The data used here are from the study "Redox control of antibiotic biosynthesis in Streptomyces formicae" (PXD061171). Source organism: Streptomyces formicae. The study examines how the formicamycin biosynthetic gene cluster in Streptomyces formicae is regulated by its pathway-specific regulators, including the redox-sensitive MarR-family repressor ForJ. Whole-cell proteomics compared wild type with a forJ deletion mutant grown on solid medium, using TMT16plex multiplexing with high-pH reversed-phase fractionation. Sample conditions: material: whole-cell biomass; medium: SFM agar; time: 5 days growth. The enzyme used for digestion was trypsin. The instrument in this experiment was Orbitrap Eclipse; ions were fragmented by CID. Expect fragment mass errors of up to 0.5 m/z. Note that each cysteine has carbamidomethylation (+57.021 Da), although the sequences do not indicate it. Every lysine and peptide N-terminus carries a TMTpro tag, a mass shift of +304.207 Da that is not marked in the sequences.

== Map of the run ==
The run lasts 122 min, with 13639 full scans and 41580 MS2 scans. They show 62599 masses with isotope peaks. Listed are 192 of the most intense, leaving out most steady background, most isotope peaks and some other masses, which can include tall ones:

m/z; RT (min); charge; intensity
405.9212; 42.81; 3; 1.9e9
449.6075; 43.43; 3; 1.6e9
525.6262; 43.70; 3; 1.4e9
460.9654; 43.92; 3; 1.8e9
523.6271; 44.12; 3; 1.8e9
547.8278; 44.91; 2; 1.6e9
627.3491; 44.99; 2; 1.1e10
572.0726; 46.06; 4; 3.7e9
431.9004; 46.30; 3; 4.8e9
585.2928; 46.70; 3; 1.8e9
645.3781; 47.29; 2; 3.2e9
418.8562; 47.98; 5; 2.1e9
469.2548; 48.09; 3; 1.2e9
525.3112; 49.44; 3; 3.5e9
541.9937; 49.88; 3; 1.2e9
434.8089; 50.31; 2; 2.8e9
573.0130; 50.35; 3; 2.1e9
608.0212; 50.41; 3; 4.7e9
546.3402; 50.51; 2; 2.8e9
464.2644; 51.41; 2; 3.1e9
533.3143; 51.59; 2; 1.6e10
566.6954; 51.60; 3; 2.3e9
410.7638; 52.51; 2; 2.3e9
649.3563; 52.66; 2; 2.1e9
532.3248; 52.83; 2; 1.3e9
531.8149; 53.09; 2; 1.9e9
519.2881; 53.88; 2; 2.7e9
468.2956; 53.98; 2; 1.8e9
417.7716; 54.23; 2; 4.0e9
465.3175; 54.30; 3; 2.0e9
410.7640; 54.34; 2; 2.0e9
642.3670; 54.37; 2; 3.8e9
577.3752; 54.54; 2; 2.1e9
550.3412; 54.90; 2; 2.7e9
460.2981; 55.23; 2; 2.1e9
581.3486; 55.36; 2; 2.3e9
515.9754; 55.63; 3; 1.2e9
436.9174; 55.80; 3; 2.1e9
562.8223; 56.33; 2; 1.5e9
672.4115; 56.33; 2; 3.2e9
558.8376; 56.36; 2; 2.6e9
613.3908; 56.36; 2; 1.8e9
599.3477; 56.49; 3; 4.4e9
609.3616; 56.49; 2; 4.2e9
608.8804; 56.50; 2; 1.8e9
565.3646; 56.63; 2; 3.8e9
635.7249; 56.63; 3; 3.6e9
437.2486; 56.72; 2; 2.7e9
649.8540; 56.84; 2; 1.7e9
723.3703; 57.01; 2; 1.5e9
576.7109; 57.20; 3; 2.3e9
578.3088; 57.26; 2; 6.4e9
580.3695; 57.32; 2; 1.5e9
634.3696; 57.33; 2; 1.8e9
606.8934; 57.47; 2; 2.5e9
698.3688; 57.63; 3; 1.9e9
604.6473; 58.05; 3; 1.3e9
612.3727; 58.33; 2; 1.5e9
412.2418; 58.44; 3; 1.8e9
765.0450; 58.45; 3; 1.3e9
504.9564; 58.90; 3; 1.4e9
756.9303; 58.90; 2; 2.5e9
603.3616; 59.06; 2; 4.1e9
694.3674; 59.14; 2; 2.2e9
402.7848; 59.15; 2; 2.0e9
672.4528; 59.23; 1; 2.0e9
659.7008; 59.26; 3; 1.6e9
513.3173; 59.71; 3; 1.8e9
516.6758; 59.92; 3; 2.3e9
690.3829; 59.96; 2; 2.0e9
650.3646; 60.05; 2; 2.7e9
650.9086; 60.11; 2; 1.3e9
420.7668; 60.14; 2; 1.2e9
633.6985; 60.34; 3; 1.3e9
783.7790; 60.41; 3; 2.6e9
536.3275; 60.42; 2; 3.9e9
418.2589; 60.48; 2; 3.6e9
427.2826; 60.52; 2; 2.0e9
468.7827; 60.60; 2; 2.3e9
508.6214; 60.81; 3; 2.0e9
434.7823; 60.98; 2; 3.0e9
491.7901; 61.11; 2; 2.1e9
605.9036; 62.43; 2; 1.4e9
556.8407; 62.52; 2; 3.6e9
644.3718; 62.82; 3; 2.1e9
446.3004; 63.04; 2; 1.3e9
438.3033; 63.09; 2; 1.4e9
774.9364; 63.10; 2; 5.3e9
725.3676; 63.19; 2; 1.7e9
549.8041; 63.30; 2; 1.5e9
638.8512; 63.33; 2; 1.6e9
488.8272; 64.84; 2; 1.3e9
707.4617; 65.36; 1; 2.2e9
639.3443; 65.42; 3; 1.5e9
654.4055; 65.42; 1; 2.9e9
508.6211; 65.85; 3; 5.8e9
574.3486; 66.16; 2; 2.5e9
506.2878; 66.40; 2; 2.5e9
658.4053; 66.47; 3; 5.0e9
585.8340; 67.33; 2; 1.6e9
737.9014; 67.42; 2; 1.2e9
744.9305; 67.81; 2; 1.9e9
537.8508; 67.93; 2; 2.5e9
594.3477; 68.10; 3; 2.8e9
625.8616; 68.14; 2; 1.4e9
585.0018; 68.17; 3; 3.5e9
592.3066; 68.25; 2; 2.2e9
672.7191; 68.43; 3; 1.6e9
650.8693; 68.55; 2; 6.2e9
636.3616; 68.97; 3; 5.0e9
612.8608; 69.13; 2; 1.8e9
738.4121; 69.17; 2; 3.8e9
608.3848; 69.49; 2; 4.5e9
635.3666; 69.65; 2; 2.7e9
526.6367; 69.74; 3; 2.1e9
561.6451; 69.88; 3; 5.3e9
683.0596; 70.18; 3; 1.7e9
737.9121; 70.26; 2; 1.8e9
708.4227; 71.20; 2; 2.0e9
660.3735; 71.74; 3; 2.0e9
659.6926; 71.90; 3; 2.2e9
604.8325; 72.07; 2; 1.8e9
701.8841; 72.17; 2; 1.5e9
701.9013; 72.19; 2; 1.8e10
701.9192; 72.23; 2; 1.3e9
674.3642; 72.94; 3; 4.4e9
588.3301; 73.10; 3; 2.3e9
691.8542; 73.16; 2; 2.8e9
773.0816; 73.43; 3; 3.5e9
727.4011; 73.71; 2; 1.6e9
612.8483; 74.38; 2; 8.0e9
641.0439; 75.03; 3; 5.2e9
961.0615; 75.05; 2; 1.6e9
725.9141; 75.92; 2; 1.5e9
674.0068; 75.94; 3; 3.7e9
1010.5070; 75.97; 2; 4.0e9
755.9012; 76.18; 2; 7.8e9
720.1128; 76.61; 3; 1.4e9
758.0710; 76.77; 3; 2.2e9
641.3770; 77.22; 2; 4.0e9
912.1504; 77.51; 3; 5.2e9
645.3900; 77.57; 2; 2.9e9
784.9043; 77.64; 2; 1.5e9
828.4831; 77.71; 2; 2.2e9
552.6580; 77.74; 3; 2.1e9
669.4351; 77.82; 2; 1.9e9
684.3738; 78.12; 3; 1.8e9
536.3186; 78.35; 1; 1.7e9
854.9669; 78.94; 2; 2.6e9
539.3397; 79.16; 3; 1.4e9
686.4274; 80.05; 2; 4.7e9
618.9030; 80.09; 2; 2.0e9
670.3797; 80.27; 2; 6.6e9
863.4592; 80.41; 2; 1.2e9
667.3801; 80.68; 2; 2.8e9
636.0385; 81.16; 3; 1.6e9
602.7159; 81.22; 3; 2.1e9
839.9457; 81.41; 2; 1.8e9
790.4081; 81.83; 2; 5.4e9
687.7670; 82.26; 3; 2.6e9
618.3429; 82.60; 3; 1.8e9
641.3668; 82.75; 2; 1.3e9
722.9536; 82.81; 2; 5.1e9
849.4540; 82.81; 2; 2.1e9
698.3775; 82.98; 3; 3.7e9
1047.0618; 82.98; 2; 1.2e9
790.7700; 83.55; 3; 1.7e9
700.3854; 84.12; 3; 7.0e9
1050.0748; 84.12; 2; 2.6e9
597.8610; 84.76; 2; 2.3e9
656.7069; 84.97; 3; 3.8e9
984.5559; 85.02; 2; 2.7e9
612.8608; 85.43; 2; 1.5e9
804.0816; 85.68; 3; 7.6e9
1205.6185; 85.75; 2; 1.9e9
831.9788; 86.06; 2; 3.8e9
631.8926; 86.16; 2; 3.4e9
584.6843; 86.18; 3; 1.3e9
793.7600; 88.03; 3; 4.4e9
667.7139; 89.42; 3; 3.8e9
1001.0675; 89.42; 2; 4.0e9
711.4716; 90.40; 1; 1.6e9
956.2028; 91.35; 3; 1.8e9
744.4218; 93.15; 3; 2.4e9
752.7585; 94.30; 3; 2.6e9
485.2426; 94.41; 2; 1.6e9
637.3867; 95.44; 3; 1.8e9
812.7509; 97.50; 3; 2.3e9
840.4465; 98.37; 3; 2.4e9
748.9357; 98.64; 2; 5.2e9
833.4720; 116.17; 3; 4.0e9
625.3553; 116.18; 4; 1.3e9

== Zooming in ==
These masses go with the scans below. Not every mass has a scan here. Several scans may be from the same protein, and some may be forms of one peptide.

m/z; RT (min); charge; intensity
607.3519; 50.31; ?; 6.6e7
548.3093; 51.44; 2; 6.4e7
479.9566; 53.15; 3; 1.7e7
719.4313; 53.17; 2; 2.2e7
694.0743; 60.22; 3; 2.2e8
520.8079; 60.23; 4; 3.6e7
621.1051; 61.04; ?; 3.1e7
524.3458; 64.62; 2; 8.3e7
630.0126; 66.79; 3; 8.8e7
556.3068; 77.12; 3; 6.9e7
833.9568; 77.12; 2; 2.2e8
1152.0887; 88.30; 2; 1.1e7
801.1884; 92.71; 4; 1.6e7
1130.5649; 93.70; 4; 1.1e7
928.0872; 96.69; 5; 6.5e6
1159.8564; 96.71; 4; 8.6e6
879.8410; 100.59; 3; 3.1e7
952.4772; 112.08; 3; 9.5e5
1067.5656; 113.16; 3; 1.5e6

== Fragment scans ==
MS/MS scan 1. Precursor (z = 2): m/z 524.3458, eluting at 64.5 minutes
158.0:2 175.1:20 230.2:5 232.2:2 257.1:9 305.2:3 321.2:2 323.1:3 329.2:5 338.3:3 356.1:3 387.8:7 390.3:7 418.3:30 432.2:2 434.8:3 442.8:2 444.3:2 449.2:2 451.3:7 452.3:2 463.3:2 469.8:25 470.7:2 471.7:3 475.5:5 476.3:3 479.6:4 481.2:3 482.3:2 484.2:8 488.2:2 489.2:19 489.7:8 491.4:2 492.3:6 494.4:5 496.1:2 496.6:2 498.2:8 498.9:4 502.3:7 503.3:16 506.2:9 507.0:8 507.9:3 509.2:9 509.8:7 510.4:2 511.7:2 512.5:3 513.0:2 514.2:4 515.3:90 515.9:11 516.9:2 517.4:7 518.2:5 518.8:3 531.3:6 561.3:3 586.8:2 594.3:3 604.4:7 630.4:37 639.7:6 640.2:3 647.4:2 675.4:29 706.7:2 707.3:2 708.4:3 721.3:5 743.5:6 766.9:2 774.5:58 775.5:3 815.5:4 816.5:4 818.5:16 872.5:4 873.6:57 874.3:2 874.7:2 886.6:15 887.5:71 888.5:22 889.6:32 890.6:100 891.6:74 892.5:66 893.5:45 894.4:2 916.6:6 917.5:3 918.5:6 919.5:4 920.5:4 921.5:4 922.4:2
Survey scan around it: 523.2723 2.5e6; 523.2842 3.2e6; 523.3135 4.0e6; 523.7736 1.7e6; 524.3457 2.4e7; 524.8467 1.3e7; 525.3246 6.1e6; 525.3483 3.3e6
Candidates, best first:
- IVSAVVR (prob. 95%)
Source protein: Ribosomal RNA small subunit methyltransferase H (rsmH, A0A291Q5L5)
Ion assignments: 175.1 [y1]; 257.1 [y2-NH3 or y5-H2O++]; 390.3 [a1]; 418.3 [b1]; 444.3 [y4]; 515.3 [parent-H2O++]; 517.4 [b2]; 531.3 [y5]; 604.4 [b3]; 630.4 [y6]; 675.4 [b4]; 774.5 [b5]; 775.5 [b5 M+1]; 873.6 [b6]

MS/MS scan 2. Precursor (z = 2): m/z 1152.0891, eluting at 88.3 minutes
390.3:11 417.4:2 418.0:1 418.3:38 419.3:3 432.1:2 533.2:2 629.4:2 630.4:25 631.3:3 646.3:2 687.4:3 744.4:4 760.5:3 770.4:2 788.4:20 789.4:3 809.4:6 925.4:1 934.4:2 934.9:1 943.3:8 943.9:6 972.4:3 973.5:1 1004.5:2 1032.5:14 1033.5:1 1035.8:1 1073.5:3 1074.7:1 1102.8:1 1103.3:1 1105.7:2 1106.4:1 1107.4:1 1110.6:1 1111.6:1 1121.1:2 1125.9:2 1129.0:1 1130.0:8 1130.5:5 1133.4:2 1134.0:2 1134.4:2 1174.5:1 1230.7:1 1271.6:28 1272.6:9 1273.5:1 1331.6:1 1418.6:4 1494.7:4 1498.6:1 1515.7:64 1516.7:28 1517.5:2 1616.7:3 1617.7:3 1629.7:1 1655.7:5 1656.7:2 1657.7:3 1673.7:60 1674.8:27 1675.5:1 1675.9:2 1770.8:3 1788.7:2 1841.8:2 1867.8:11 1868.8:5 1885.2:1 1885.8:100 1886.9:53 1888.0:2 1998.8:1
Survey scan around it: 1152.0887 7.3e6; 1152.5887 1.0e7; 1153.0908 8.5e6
Candidates, best first:
- LPDGTPFPTTYYLTCPR (prob. 99%)
Source protein: Putative toxin to DivIC (KY5_3291c, A0A291Q9D8)
Ion assignments: 390.3 [a1]; 418.3 [b1]; 419.3 [b1 M+1]; 432.1 [y3]; 533.2 [y4]; 630.4 [b3]; 631.3 [b3 M+1]; 646.3 [y5]; 687.4 [b4]; 760.5 [a5]; 770.4 [b5-H2O]; 788.4 [b5]; 789.4 [b5 M+1]; 809.4 [y6]; 934.4 [y16-H2O++]; 943.3 [y16++]; 972.4 [y7]; 973.5 [y7 M+1]; 1032.5 [b7]; 1033.5 [b7 M+1]; 1073.5 [y8]; 1111.6 [b8-H2O]; 1230.7 [b9]; 1271.6 [y10]; 1272.6 [y10 M+1]; 1418.6 [y11]; 1494.7 [b11]; 1515.7 [y12]; 1516.7 [y12 M+1]; 1616.7 [y13]; 1617.7 [y13 M+1]; 1655.7 [y14-H2O]; 1657.7 [b12]; 1673.7 [y14]; 1674.8 [y14 M+1]; 1867.8 [y16-H2O]; 1885.8 [y16]; 1886.9 [y16 M+1]

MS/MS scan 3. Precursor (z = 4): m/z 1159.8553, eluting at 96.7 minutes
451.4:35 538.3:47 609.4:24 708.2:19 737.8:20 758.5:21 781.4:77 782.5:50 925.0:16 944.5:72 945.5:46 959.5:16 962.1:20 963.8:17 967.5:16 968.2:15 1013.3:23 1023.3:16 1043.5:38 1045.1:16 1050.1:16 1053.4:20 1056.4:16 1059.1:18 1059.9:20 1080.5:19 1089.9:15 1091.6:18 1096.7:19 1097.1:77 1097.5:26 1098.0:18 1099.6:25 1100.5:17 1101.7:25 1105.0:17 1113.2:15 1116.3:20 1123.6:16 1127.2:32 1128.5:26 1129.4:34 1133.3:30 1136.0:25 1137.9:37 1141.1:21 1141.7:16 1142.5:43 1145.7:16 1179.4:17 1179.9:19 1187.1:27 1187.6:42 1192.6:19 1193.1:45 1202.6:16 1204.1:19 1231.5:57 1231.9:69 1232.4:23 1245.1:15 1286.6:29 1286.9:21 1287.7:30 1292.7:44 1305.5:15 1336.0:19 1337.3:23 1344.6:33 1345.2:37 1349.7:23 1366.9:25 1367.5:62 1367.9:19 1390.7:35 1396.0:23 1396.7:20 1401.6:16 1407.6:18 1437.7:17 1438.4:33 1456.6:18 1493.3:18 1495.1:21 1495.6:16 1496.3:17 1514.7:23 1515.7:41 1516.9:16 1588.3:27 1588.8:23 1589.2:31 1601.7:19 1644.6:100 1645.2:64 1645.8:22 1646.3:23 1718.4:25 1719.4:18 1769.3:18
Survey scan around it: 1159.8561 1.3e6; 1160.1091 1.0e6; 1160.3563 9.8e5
Candidates, best first:
- NQQVNDLAVEVSPEKIDQADADWIFTGVYGDASK with an M+1 precursor (prob. 90%)
Source protein: Iron(III) dicitrate transport system, periplasmic iron-binding protein FecB (KY5_2361c, A0A291Q6N9)
Ion assignments: 451.4 [y1]; 538.3 [y2]; 609.4 [y3]; 781.4 [y5]; 782.5 [y5 M+1]; 944.5 [y6]; 945.5 [y6 M+1]; 1043.5 [y7]; 1187.1 [b16++]; 1187.6 [b8]; 1286.6 [b9]; 1344.6 [b19++]; 1495.1 [b22++]; 1588.3 [b23++]; 1644.6 [b24++]; 1718.4 [b25++]

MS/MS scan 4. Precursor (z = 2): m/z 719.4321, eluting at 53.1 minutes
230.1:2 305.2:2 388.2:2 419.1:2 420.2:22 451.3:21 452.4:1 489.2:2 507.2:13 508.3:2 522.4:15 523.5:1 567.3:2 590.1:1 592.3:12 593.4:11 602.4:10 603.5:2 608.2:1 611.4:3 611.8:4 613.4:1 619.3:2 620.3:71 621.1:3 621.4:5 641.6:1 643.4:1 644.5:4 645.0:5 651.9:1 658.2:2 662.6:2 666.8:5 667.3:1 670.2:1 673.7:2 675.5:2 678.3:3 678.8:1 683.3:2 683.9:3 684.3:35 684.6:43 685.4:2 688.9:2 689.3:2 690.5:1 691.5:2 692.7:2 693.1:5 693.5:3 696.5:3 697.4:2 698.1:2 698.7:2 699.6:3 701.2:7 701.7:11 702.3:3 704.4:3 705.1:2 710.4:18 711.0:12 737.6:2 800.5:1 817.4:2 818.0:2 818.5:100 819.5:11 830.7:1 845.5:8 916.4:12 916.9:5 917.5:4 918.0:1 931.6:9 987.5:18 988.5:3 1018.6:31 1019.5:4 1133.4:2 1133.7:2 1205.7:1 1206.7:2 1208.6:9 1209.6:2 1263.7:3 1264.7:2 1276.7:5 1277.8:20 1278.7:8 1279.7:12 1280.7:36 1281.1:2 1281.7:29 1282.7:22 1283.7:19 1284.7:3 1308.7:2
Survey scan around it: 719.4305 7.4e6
Candidates, best first:
- DSLPQAAK (prob. 99%)
Source protein: Ribosomal RNA small subunit methyltransferase H (rsmH, A0A291Q5L5)
Ion assignments: 420.2 [b1]; 451.3 [y1]; 452.4 [y1 M+1]; 507.2 [b2]; 508.3 [b2 M+1]; 522.4 [y2]; 523.5 [y2 M+1]; 592.3 [a3]; 593.4 [y3]; 602.4 [b3-H2O]; 603.5 [b3-H2O M+1]; 620.3 [b3]; 704.4 [y4-NH3]; 710.4 [parent-H2O++]; 817.4 [a5]; 818.5 [y5]; 819.5 [y5 M+1]; 845.5 [b5]; 916.4 [b6]; 931.6 [y6]; 987.5 [b7]; 988.5 [b7 M+1]; 1018.6 [y7]; 1019.5 [y7 M+1]

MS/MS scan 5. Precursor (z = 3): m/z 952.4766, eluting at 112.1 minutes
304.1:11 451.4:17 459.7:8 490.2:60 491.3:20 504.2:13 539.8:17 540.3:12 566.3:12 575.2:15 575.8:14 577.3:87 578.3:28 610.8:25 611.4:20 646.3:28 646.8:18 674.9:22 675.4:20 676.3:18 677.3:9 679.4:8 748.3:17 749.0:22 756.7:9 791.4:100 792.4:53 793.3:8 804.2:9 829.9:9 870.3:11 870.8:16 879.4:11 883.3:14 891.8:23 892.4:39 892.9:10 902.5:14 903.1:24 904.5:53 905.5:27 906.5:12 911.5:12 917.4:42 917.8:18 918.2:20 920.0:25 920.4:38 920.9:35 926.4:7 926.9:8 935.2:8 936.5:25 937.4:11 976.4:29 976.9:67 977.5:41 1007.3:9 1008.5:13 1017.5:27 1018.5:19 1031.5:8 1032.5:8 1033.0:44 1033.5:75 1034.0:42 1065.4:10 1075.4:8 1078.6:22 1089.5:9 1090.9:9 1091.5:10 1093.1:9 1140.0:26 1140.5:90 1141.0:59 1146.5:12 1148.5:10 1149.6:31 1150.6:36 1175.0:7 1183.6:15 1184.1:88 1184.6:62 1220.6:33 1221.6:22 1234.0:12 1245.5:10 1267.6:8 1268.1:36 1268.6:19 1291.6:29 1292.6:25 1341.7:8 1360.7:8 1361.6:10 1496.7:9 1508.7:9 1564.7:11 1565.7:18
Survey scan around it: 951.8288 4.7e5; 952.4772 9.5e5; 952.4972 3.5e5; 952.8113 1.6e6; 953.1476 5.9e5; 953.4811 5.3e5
Candidates, best first:
- CAEATVAAAAAGFDEVILDVSWER (prob. 99%)
Source protein: Hydride transferase 1 (KY5_0706, A0A291Q2M9)
Ion assignments: 304.1 [y2]; 490.2 [y3]; 491.3 [y3 M+1]; 577.3 [y4]; 578.3 [y4 M+1]; 674.9 [b12++]; 748.3 [b13++]; 791.4 [y6]; 792.4 [y6 M+1]; 870.3 [b15++]; 904.5 [y7]; 905.5 [y7 M+1]; 920.4 [b16++]; 936.5 [b6]; 937.4 [b6 M+1]; 976.9 [b17++]; 1017.5 [y8]; 1018.5 [y8 M+1]; 1033.5 [b18++]; 1078.6 [b8]; 1140.5 [b20++]; 1149.6 [b9]; 1184.1 [b21++]; 1220.6 [b10]; 1221.6 [b10 M+1]; 1245.5 [y10]; 1267.6 [b22-H2O++]; 1291.6 [b11]; 1292.6 [b11 M+1]; 1360.7 [y11]; 1564.7 [y13]

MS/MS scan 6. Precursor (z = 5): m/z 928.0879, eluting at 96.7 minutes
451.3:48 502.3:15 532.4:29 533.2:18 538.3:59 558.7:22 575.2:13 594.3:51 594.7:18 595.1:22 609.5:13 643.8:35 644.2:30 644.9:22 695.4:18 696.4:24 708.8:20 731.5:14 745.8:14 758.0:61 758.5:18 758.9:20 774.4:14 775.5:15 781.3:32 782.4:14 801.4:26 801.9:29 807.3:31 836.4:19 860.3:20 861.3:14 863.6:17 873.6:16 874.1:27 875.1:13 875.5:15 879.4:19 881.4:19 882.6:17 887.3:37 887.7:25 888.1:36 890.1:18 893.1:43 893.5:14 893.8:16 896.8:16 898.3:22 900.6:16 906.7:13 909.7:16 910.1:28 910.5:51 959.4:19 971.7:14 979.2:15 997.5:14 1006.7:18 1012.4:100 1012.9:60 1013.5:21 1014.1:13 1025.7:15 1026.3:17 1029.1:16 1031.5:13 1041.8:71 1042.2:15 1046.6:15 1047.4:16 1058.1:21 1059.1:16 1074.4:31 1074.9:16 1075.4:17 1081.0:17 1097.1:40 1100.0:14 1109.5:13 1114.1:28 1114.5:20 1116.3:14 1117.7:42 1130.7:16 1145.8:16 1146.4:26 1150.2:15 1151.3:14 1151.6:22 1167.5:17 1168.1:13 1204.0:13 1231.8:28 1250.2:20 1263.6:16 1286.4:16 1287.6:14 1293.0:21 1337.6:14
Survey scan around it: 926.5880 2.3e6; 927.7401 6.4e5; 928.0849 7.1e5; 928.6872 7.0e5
Candidates, best first:
- NQQVNDLAVEVSPEKIDQADADWIFTGVYGDASK with an M+1 precursor (prob. 75%)
Source protein: Iron(III) dicitrate transport system, periplasmic iron-binding protein FecB (KY5_2361c, A0A291Q6N9), if the peptide is right
Ion assignments: 451.3 [y1]; 538.3 [y2]; 609.5 [y3]; 774.4 [b4]; 781.3 [y5]; 782.4 [y5 M+1]; 1012.4 [y22+++]; 1074.4 [y17++ or y24+++]

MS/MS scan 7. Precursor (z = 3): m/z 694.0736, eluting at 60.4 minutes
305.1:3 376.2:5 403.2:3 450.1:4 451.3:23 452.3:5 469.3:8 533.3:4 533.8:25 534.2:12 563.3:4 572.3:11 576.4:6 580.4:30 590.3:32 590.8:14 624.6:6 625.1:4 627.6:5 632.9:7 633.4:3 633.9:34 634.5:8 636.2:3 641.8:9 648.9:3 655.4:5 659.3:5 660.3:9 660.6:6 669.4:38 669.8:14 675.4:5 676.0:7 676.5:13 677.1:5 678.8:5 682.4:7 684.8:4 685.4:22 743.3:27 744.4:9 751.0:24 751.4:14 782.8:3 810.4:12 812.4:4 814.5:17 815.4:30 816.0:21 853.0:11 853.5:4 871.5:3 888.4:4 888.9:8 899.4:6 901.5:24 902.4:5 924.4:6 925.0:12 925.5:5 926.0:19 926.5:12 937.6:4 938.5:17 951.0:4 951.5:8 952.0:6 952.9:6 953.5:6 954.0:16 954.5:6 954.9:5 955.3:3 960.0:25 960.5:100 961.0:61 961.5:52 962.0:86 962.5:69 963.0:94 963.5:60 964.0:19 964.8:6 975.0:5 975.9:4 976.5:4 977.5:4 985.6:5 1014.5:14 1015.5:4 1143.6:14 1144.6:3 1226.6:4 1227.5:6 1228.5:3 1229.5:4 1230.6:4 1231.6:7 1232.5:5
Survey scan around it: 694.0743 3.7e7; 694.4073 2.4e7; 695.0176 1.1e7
Candidates, best first:
- AKEELSAYEK (prob. 99%)
Source protein: Iron(III) dicitrate transport system, periplasmic iron-binding protein FecB (KY5_2361c, A0A291Q6N9)
Ion assignments: 376.2 [b1]; 451.3 [y1]; 452.3 [y1 M+1]; 469.3 [b3++]; 533.8 [b4++]; 572.3 [y7++]; 580.4 [y2]; 590.3 [b5++]; 633.9 [b6++]; 669.4 [b7++]; 743.3 [y3]; 744.4 [y3 M+1]; 751.0 [b8++]; 814.5 [y4]; 815.4 [b9++]; 853.0 [y9++]; 901.5 [y5]; 902.4 [y5 M+1]; 937.6 [b3]; 1014.5 [y6]; 1015.5 [y6 M+1]; 1143.6 [y7]; 1144.6 [y7 M+1]

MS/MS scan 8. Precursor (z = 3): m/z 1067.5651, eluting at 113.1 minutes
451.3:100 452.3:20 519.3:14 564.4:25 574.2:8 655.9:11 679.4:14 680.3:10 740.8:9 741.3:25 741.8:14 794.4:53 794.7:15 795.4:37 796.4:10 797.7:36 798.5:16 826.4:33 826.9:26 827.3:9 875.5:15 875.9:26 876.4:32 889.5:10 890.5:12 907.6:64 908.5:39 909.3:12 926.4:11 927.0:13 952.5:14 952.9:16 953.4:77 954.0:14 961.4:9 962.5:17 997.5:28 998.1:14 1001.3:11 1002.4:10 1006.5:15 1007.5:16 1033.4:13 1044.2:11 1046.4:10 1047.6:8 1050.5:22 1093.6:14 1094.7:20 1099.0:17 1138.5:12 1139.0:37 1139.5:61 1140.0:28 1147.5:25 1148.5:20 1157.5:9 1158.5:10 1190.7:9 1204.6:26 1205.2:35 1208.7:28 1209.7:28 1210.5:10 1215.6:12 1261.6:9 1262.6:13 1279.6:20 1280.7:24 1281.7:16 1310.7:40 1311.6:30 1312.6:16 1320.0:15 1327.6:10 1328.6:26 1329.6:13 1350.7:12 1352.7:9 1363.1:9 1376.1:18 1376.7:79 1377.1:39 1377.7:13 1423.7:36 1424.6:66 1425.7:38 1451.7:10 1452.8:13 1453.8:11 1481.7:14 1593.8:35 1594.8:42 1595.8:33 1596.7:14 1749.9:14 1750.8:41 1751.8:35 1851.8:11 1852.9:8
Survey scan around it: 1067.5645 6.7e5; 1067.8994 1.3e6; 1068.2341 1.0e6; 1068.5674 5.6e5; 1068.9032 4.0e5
Candidates, best first:
- DVPDETWYLGLGVTAADSVLDDLK (prob. 99%)
Source protein: Iron(III) dicitrate transport system, periplasmic iron-binding protein FecB (KY5_2361c, A0A291Q6N9)
Ion assignments: 451.3 [y1]; 452.3 [y1 M+1]; 519.3 [b2]; 564.4 [y2]; 679.4 [y3]; 794.4 [y4]; 826.4 [b12++]; 875.5 [b13++]; 889.5 [y15++ or y5-H2O]; 907.6 [y5]; 908.5 [y5 M+1]; 952.5 [b15-H2O++]; 961.4 [b6 or b15++]; 997.5 [b16++]; 1006.5 [y6]; 1093.6 [y7]; 1138.5 [b19-H2O++]; 1147.5 [b7 or b19++]; 1204.6 [b20++]; 1208.7 [y8]; 1261.6 [b21++ or y9-H2O]; 1262.6 [y9-NH3]; 1279.6 [y9]; 1350.7 [y10]; 1376.1 [b23++]; 1423.7 [b9]; 1451.7 [y11]; 1452.8 [a10]; 1593.8 [b11]; 1594.8 [b11 M+1]; 1749.9 [b13]

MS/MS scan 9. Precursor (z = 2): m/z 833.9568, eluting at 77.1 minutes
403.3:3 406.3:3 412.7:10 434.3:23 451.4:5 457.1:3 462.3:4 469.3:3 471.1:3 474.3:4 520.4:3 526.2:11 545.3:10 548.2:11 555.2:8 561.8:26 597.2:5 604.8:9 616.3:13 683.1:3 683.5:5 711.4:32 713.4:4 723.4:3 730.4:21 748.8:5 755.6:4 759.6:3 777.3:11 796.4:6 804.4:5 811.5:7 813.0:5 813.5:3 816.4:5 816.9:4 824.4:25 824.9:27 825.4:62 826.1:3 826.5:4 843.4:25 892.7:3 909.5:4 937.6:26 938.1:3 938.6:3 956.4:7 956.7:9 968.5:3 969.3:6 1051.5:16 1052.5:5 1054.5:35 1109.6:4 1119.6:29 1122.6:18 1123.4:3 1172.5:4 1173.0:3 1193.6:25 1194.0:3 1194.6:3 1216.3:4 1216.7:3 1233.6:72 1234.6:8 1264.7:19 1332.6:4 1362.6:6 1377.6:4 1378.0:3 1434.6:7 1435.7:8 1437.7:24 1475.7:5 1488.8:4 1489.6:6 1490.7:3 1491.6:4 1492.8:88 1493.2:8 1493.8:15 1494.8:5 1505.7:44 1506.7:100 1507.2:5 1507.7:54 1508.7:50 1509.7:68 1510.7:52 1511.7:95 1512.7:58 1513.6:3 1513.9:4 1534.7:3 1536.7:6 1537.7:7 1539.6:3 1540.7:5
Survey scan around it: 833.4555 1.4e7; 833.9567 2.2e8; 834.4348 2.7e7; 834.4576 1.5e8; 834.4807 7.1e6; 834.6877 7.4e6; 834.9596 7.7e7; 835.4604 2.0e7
Candidates, best first:
- ENYLLNAAALDR (prob. 99%)
Source protein: Iron(III) dicitrate transport system, periplasmic iron-binding protein FecB (KY5_2361c, A0A291Q6N9)
Ion assignments: 403.3 [y3]; 406.3 [a1]; 434.3 [b1]; 474.3 [y4]; 545.3 [y5]; 548.2 [b2]; 616.3 [y6]; 711.4 [b3]; 713.4 [y7-NH3]; 730.4 [y7]; 796.4 [a4]; 824.4 [b4]; 824.9 [parent-H2O++]; 843.4 [y8]; 909.5 [a5]; 937.6 [b5]; 956.7 [y9]; 1051.5 [b6]; 1052.5 [b6 M+1]; 1119.6 [y10]; 1122.6 [b7]; 1123.4 [b7 M+1]; 1193.6 [b8]; 1216.7 [y11-NH3]; 1233.6 [y11]; 1234.6 [y11 M+1]; 1264.7 [b9]; 1475.7 [b11-NH3]; 1492.8 [b11]

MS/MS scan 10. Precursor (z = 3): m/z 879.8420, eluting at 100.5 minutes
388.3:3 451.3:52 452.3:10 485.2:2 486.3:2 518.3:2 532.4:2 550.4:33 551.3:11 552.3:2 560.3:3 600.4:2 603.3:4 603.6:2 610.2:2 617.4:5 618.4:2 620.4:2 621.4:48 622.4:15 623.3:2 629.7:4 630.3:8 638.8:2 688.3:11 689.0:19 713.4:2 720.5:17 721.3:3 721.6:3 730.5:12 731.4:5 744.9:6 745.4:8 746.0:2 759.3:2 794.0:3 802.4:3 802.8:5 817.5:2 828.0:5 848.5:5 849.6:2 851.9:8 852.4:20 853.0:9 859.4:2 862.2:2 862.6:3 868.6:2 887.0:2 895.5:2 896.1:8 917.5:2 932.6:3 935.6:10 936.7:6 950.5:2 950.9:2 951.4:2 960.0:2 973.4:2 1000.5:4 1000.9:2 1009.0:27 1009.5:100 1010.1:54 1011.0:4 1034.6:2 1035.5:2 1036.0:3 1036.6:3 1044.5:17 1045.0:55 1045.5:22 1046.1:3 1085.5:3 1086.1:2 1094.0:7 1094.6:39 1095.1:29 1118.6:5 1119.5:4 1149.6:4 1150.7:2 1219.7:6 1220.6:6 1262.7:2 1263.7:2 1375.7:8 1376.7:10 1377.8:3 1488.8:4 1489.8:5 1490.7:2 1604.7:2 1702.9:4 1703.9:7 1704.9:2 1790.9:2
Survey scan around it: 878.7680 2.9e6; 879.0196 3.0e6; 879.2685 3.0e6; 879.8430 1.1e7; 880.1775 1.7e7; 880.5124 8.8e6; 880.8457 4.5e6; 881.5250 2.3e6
Candidates, best first:
- NVVISDWTGVLDVSQVAVK (prob. 99%)
Source protein: ABC transporter substrate-binding protein (J4032_06210, A0ABY3WKR8)
Ion assignments: 451.3 [y1]; 452.3 [y1 M+1]; 518.3 [b2]; 550.4 [y2]; 551.3 [y2 M+1]; 617.4 [b3]; 618.4 [b3 M+1]; 621.4 [y3]; 622.4 [y3 M+1]; 638.8 [b9++]; 688.3 [b10++]; 720.5 [y4]; 721.3 [y4 M+1]; 730.5 [b4]; 731.4 [b4 M+1]; 745.4 [b11++]; 802.4 [b12++]; 817.5 [b5]; 848.5 [y5]; 849.6 [y5 M+1]; 852.4 [b13++]; 932.6 [b6]; 935.6 [y6]; 936.7 [y6 M+1]; 1009.5 [b16++]; 1045.0 [b17++]; 1094.6 [b18++]; 1118.6 [b7]; 1119.5 [b7 M+1]; 1149.6 [y8]; 1150.7 [y8 M+1]; 1219.7 [b8]; 1262.7 [y9]; 1263.7 [y9 M+1]; 1375.7 [b10]; 1488.8 [b11]; 1702.9 [b13]

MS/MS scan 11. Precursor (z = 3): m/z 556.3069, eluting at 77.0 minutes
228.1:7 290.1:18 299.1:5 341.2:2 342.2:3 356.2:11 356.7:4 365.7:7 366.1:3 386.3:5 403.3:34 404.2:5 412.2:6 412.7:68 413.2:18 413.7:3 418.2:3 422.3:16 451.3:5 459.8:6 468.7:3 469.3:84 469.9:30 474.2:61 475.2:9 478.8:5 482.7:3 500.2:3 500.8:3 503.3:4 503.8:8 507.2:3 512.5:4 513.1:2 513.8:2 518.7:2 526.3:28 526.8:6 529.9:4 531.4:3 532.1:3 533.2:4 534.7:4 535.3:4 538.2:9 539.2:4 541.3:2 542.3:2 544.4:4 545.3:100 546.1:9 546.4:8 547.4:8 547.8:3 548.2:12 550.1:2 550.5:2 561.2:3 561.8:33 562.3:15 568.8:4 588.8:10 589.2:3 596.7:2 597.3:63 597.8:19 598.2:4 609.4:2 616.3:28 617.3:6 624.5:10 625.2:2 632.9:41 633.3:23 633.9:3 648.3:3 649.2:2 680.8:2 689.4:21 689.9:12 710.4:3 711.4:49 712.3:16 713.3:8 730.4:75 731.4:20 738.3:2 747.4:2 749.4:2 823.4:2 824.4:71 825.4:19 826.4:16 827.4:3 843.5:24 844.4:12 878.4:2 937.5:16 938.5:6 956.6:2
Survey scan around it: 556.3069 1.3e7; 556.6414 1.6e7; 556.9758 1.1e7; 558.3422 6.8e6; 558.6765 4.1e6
Same neutral mass as scan 9, in a different charge state and at about the same time. The peaks in common include that scan's b5, y3, y4, y5, y6, y7, y8 and y9.
Candidates, best first:
- ENYLLNAAALDR (prob. 99%)
Source protein: Iron(III) dicitrate transport system, periplasmic iron-binding protein FecB (KY5_2361c, A0A291Q6N9)
Ion assignments: 290.1 [y2]; 365.7 [y7++]; 403.3 [y3]; 404.2 [y3 M+1]; 413.2 [y8-H2O++ or b4++]; 422.3 [y8++]; 474.2 [y4]; 475.2 [y4 M+1]; 478.8 [y9++]; 526.3 [b6++]; 545.3 [y5]; 546.1 [y5 M+1]; 548.2 [b2]; 561.8 [b7++]; 597.3 [b8++]; 616.3 [y6]; 632.9 [b9++]; 689.4 [b10++]; 711.4 [b3]; 712.3 [b3 M+1]; 730.4 [y7]; 731.4 [y7 M+1]; 824.4 [b4]; 825.4 [b4 M+1]; 843.5 [y8]; 844.4 [y8 M+1]; 937.5 [b5]; 956.6 [y9]

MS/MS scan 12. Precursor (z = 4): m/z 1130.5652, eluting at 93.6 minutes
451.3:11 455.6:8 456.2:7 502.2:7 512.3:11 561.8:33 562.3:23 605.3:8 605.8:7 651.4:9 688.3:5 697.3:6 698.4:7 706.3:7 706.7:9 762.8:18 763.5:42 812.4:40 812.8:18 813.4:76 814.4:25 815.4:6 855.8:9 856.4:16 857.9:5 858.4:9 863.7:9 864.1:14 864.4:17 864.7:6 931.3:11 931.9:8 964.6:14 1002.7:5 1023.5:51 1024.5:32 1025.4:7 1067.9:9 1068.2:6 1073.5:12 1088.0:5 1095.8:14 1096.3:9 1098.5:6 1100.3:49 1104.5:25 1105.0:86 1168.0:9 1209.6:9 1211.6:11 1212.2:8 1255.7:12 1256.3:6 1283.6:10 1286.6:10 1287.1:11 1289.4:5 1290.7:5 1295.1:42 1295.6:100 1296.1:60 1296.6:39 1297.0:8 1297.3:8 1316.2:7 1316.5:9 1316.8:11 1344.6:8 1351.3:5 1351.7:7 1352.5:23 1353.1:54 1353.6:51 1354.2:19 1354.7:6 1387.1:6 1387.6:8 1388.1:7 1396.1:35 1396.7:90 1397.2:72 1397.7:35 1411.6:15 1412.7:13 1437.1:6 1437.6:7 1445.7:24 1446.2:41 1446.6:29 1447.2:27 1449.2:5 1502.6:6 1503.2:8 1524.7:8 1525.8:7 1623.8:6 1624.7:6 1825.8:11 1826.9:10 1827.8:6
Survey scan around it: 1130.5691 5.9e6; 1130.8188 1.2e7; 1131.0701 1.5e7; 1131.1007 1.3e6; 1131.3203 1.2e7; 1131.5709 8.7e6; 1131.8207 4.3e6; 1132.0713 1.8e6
Candidates, best first: no peptide assigned

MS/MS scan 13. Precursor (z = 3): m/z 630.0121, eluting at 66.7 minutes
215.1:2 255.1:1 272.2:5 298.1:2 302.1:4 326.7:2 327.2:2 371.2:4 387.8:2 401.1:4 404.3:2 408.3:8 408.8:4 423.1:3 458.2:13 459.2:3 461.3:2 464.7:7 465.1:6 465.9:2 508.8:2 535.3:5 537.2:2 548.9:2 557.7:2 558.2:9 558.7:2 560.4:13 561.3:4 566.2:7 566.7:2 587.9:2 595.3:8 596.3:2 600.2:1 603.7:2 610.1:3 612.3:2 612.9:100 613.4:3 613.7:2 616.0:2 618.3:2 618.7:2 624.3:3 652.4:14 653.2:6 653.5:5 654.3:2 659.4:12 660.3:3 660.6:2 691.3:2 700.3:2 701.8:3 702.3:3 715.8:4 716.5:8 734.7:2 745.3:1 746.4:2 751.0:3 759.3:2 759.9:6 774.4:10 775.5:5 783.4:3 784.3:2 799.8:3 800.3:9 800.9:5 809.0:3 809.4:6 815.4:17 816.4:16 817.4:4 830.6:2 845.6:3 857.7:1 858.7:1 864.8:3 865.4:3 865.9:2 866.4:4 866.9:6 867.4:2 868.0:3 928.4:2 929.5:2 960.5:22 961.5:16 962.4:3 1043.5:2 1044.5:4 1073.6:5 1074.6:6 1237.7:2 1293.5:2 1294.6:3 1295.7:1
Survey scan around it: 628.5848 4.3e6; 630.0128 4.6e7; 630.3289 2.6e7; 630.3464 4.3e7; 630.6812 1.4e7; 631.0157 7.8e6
Candidates, best first:
- VGVVDADIYGHSVPR (prob. 99%)
Source protein: Iron-sulfur cluster carrier protein (KY5_5259c, A0A291QFI3)
Ion assignments: 272.2 [y2]; 371.2 [y3]; 404.3 [b1]; 408.3 [y7++]; 458.2 [y4]; 459.2 [y4 M+1]; 461.3 [b2]; 464.7 [y8++]; 558.2 [y10++]; 560.4 [b3]; 561.3 [b3 M+1]; 595.3 [y5]; 596.3 [y5 M+1]; 652.4 [y6]; 653.2 [y6 M+1]; 659.4 [b4]; 660.3 [b4 M+1]; 774.4 [b5]; 775.5 [b5 M+1]; 800.3 [b13-H2O++ or b13-NH3++]; 809.0 [b13++]; 815.4 [y7]; 845.6 [b6]; 960.5 [b7]; 961.5 [b7 M+1]; 1073.6 [b8]

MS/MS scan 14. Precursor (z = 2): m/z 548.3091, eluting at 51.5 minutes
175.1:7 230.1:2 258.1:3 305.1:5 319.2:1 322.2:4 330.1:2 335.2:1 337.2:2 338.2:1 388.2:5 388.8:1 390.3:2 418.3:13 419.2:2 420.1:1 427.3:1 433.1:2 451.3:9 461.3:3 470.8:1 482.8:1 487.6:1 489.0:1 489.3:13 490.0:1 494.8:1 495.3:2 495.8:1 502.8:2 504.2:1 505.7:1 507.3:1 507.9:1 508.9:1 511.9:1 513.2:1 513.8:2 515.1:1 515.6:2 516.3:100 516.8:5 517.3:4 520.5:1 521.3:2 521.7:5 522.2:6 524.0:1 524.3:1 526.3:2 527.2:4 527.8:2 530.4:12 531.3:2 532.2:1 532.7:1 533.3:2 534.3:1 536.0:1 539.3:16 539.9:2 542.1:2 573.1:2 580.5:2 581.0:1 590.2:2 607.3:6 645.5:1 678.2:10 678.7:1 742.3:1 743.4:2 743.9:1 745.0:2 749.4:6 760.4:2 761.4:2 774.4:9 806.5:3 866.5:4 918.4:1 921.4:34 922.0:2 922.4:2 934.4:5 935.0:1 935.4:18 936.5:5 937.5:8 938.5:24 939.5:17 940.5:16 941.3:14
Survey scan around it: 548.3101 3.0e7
Candidates, best first:
- LAPYGDR (prob. 90%)
Source protein: Ribosomal RNA small subunit methyltransferase H (rsmH, A0A291Q5L5)
Ion assignments: 175.1 [y1]; 418.3 [b1]; 419.2 [b1 M+1]; 461.3 [a2]; 489.3 [b2]; 539.3 [parent-H2O++]; 607.3 [y5]; 678.2 [y6]; 749.4 [b4]; 806.5 [b5]; 921.4 [b6]

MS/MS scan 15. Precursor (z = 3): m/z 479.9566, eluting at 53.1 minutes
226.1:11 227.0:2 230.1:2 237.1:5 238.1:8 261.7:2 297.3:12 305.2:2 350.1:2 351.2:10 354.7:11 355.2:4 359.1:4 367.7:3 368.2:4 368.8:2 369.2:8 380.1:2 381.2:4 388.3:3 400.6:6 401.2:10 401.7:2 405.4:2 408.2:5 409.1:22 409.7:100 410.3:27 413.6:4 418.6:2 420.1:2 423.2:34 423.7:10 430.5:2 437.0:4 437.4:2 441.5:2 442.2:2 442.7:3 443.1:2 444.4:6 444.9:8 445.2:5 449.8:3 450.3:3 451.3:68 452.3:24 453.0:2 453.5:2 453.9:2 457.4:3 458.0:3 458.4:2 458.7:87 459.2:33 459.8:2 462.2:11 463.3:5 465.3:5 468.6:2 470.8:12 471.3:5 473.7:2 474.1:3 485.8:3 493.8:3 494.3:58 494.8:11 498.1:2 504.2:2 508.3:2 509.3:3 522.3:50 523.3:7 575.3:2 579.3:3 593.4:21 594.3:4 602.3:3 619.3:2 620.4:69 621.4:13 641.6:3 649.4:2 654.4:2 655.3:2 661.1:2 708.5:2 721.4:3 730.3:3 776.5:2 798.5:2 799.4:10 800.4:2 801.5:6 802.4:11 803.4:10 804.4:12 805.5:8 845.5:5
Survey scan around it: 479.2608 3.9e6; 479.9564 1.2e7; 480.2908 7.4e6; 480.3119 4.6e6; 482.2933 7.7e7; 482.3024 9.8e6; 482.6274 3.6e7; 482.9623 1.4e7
The same neutral mass as scan 4, in a different charge state and at about the same time. The peaks in common include scan 4's b3, b5, y1, y2 and y3.
Candidates, best first:
- DSLPQAAK (prob. 99%)
Source protein: Ribosomal RNA small subunit methyltransferase H (rsmH, A0A291Q5L5)
Ion assignments: 226.1 [y1++]; 297.3 [y3++]; 409.7 [y5++]; 423.2 [b5++]; 451.3 [y1]; 452.3 [y1 M+1]; 458.7 [b6++]; 494.3 [b7++]; 522.3 [y2]; 523.3 [y2 M+1]; 593.4 [y3]; 594.3 [y3 M+1]; 620.4 [b3]; 621.4 [b3 M+1]; 721.4 [y4]; 845.5 [b5]

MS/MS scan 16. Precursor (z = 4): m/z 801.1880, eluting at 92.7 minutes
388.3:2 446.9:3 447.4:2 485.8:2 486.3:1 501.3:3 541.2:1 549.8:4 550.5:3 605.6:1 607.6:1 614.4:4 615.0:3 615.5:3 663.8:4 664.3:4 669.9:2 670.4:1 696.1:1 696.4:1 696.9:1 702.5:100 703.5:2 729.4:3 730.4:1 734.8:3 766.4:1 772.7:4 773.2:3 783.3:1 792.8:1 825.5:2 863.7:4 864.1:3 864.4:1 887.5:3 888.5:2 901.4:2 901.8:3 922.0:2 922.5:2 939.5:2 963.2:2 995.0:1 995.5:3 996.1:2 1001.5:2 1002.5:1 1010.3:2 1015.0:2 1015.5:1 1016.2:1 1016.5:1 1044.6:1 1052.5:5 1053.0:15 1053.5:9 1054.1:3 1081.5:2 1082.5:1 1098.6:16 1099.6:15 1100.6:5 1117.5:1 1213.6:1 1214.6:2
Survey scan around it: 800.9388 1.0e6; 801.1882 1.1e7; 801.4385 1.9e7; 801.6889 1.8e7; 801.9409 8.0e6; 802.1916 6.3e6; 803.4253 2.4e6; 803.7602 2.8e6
Candidates, best first:
- LLARPDRPDAVYGLFDPNGTDLLAAAR (prob. 99%)
Source protein: LacI family DNA-binding transcriptional regulator (J4032_36325, A0ABY3WU63)
Ion assignments: 501.3 [y5]; 549.8 [y11++]; 614.4 [y6]; 669.9 [b9++]; 702.5 [b16+++]; 729.4 [y7]; 730.4 [y7 M+1]; 887.5 [y9]; 888.5 [y9 M+1]; 1053.0 [b16++]; 1081.5 [y11-NH3]; 1082.5 [y11-NH3 M+1]; 1098.6 [y11]

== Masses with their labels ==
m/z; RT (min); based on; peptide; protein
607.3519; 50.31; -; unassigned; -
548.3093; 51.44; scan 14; LAPYGDR; rsmH
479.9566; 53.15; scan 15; DSLPQAAK; rsmH
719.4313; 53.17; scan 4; DSLPQAAK; rsmH
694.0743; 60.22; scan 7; AKEELSAYEK; Iron(III) dicitrate transport system, periplasmic iron-binding protein FecB (A0A291Q6N9)
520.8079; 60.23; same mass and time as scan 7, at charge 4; AKEELSAYEK; Iron(III) dicitrate transport system, periplasmic iron-binding protein FecB (A0A291Q6N9)
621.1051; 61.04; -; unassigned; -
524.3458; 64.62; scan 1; IVSAVVR; rsmH
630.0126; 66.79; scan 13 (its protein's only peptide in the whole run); VGVVDADIYGHSVPR; Iron-sulfur cluster carrier protein (A0A291QFI3) (rests on one peptide)
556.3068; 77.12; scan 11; ENYLLNAAALDR; Iron(III) dicitrate transport system, periplasmic iron-binding protein FecB (A0A291Q6N9)
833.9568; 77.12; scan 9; ENYLLNAAALDR; Iron(III) dicitrate transport system, periplasmic iron-binding protein FecB (A0A291Q6N9)
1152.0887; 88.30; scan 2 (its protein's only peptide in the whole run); LPDGTPFPTTYYLTCPR; Putative toxin to DivIC (A0A291Q9D8) (rests on one peptide)
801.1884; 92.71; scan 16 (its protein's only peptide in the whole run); LLARPDRPDAVYGLFDPNGTDLLAAAR; LacI family DNA-binding transcriptional regulator (A0ABY3WU63) (rests on one peptide)
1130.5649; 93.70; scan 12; unassigned; -
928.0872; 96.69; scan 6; NQQVNDLAVEVSPEKIDQADADWIFTGVYGDASK with an M+1 precursor (uncertain); Iron(III) dicitrate transport system, periplasmic iron-binding protein FecB (A0A291Q6N9), if the peptide is right
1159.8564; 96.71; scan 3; NQQVNDLAVEVSPEKIDQADADWIFTGVYGDASK with an M+1 precursor; Iron(III) dicitrate transport system, periplasmic iron-binding protein FecB (A0A291Q6N9)
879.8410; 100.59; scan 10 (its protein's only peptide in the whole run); NVVISDWTGVLDVSQVAVK; ABC transporter substrate-binding protein (A0ABY3WKR8) (rests on one peptide)
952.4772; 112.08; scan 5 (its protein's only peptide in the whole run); CAEATVAAAAAGFDEVILDVSWER; Hydride transferase 1 (A0A291Q2M9) (rests on one peptide)
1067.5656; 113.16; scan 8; DVPDETWYLGLGVTAADSVLDDLK; Iron(III) dicitrate transport system, periplasmic iron-binding protein FecB (A0A291Q6N9)

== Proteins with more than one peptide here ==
- Scans 1, 4, 14 and 15: 3 peptides of Ribosomal RNA small subunit methyltransferase H (rsmH, A0A291Q5L5). These scans cover residues 70-76, 168-174 and 193-200 of its 319 residues.
- Scans 3, 7, 8, 9 and 11: 4 peptides of Iron(III) dicitrate transport system, periplasmic iron-binding protein FecB (KY5_2361c, A0A291Q6N9). These scans cover residues 191-202, 206-215, 268-301 and 326-349 of its 353 residues. Scan 6 may belong here too.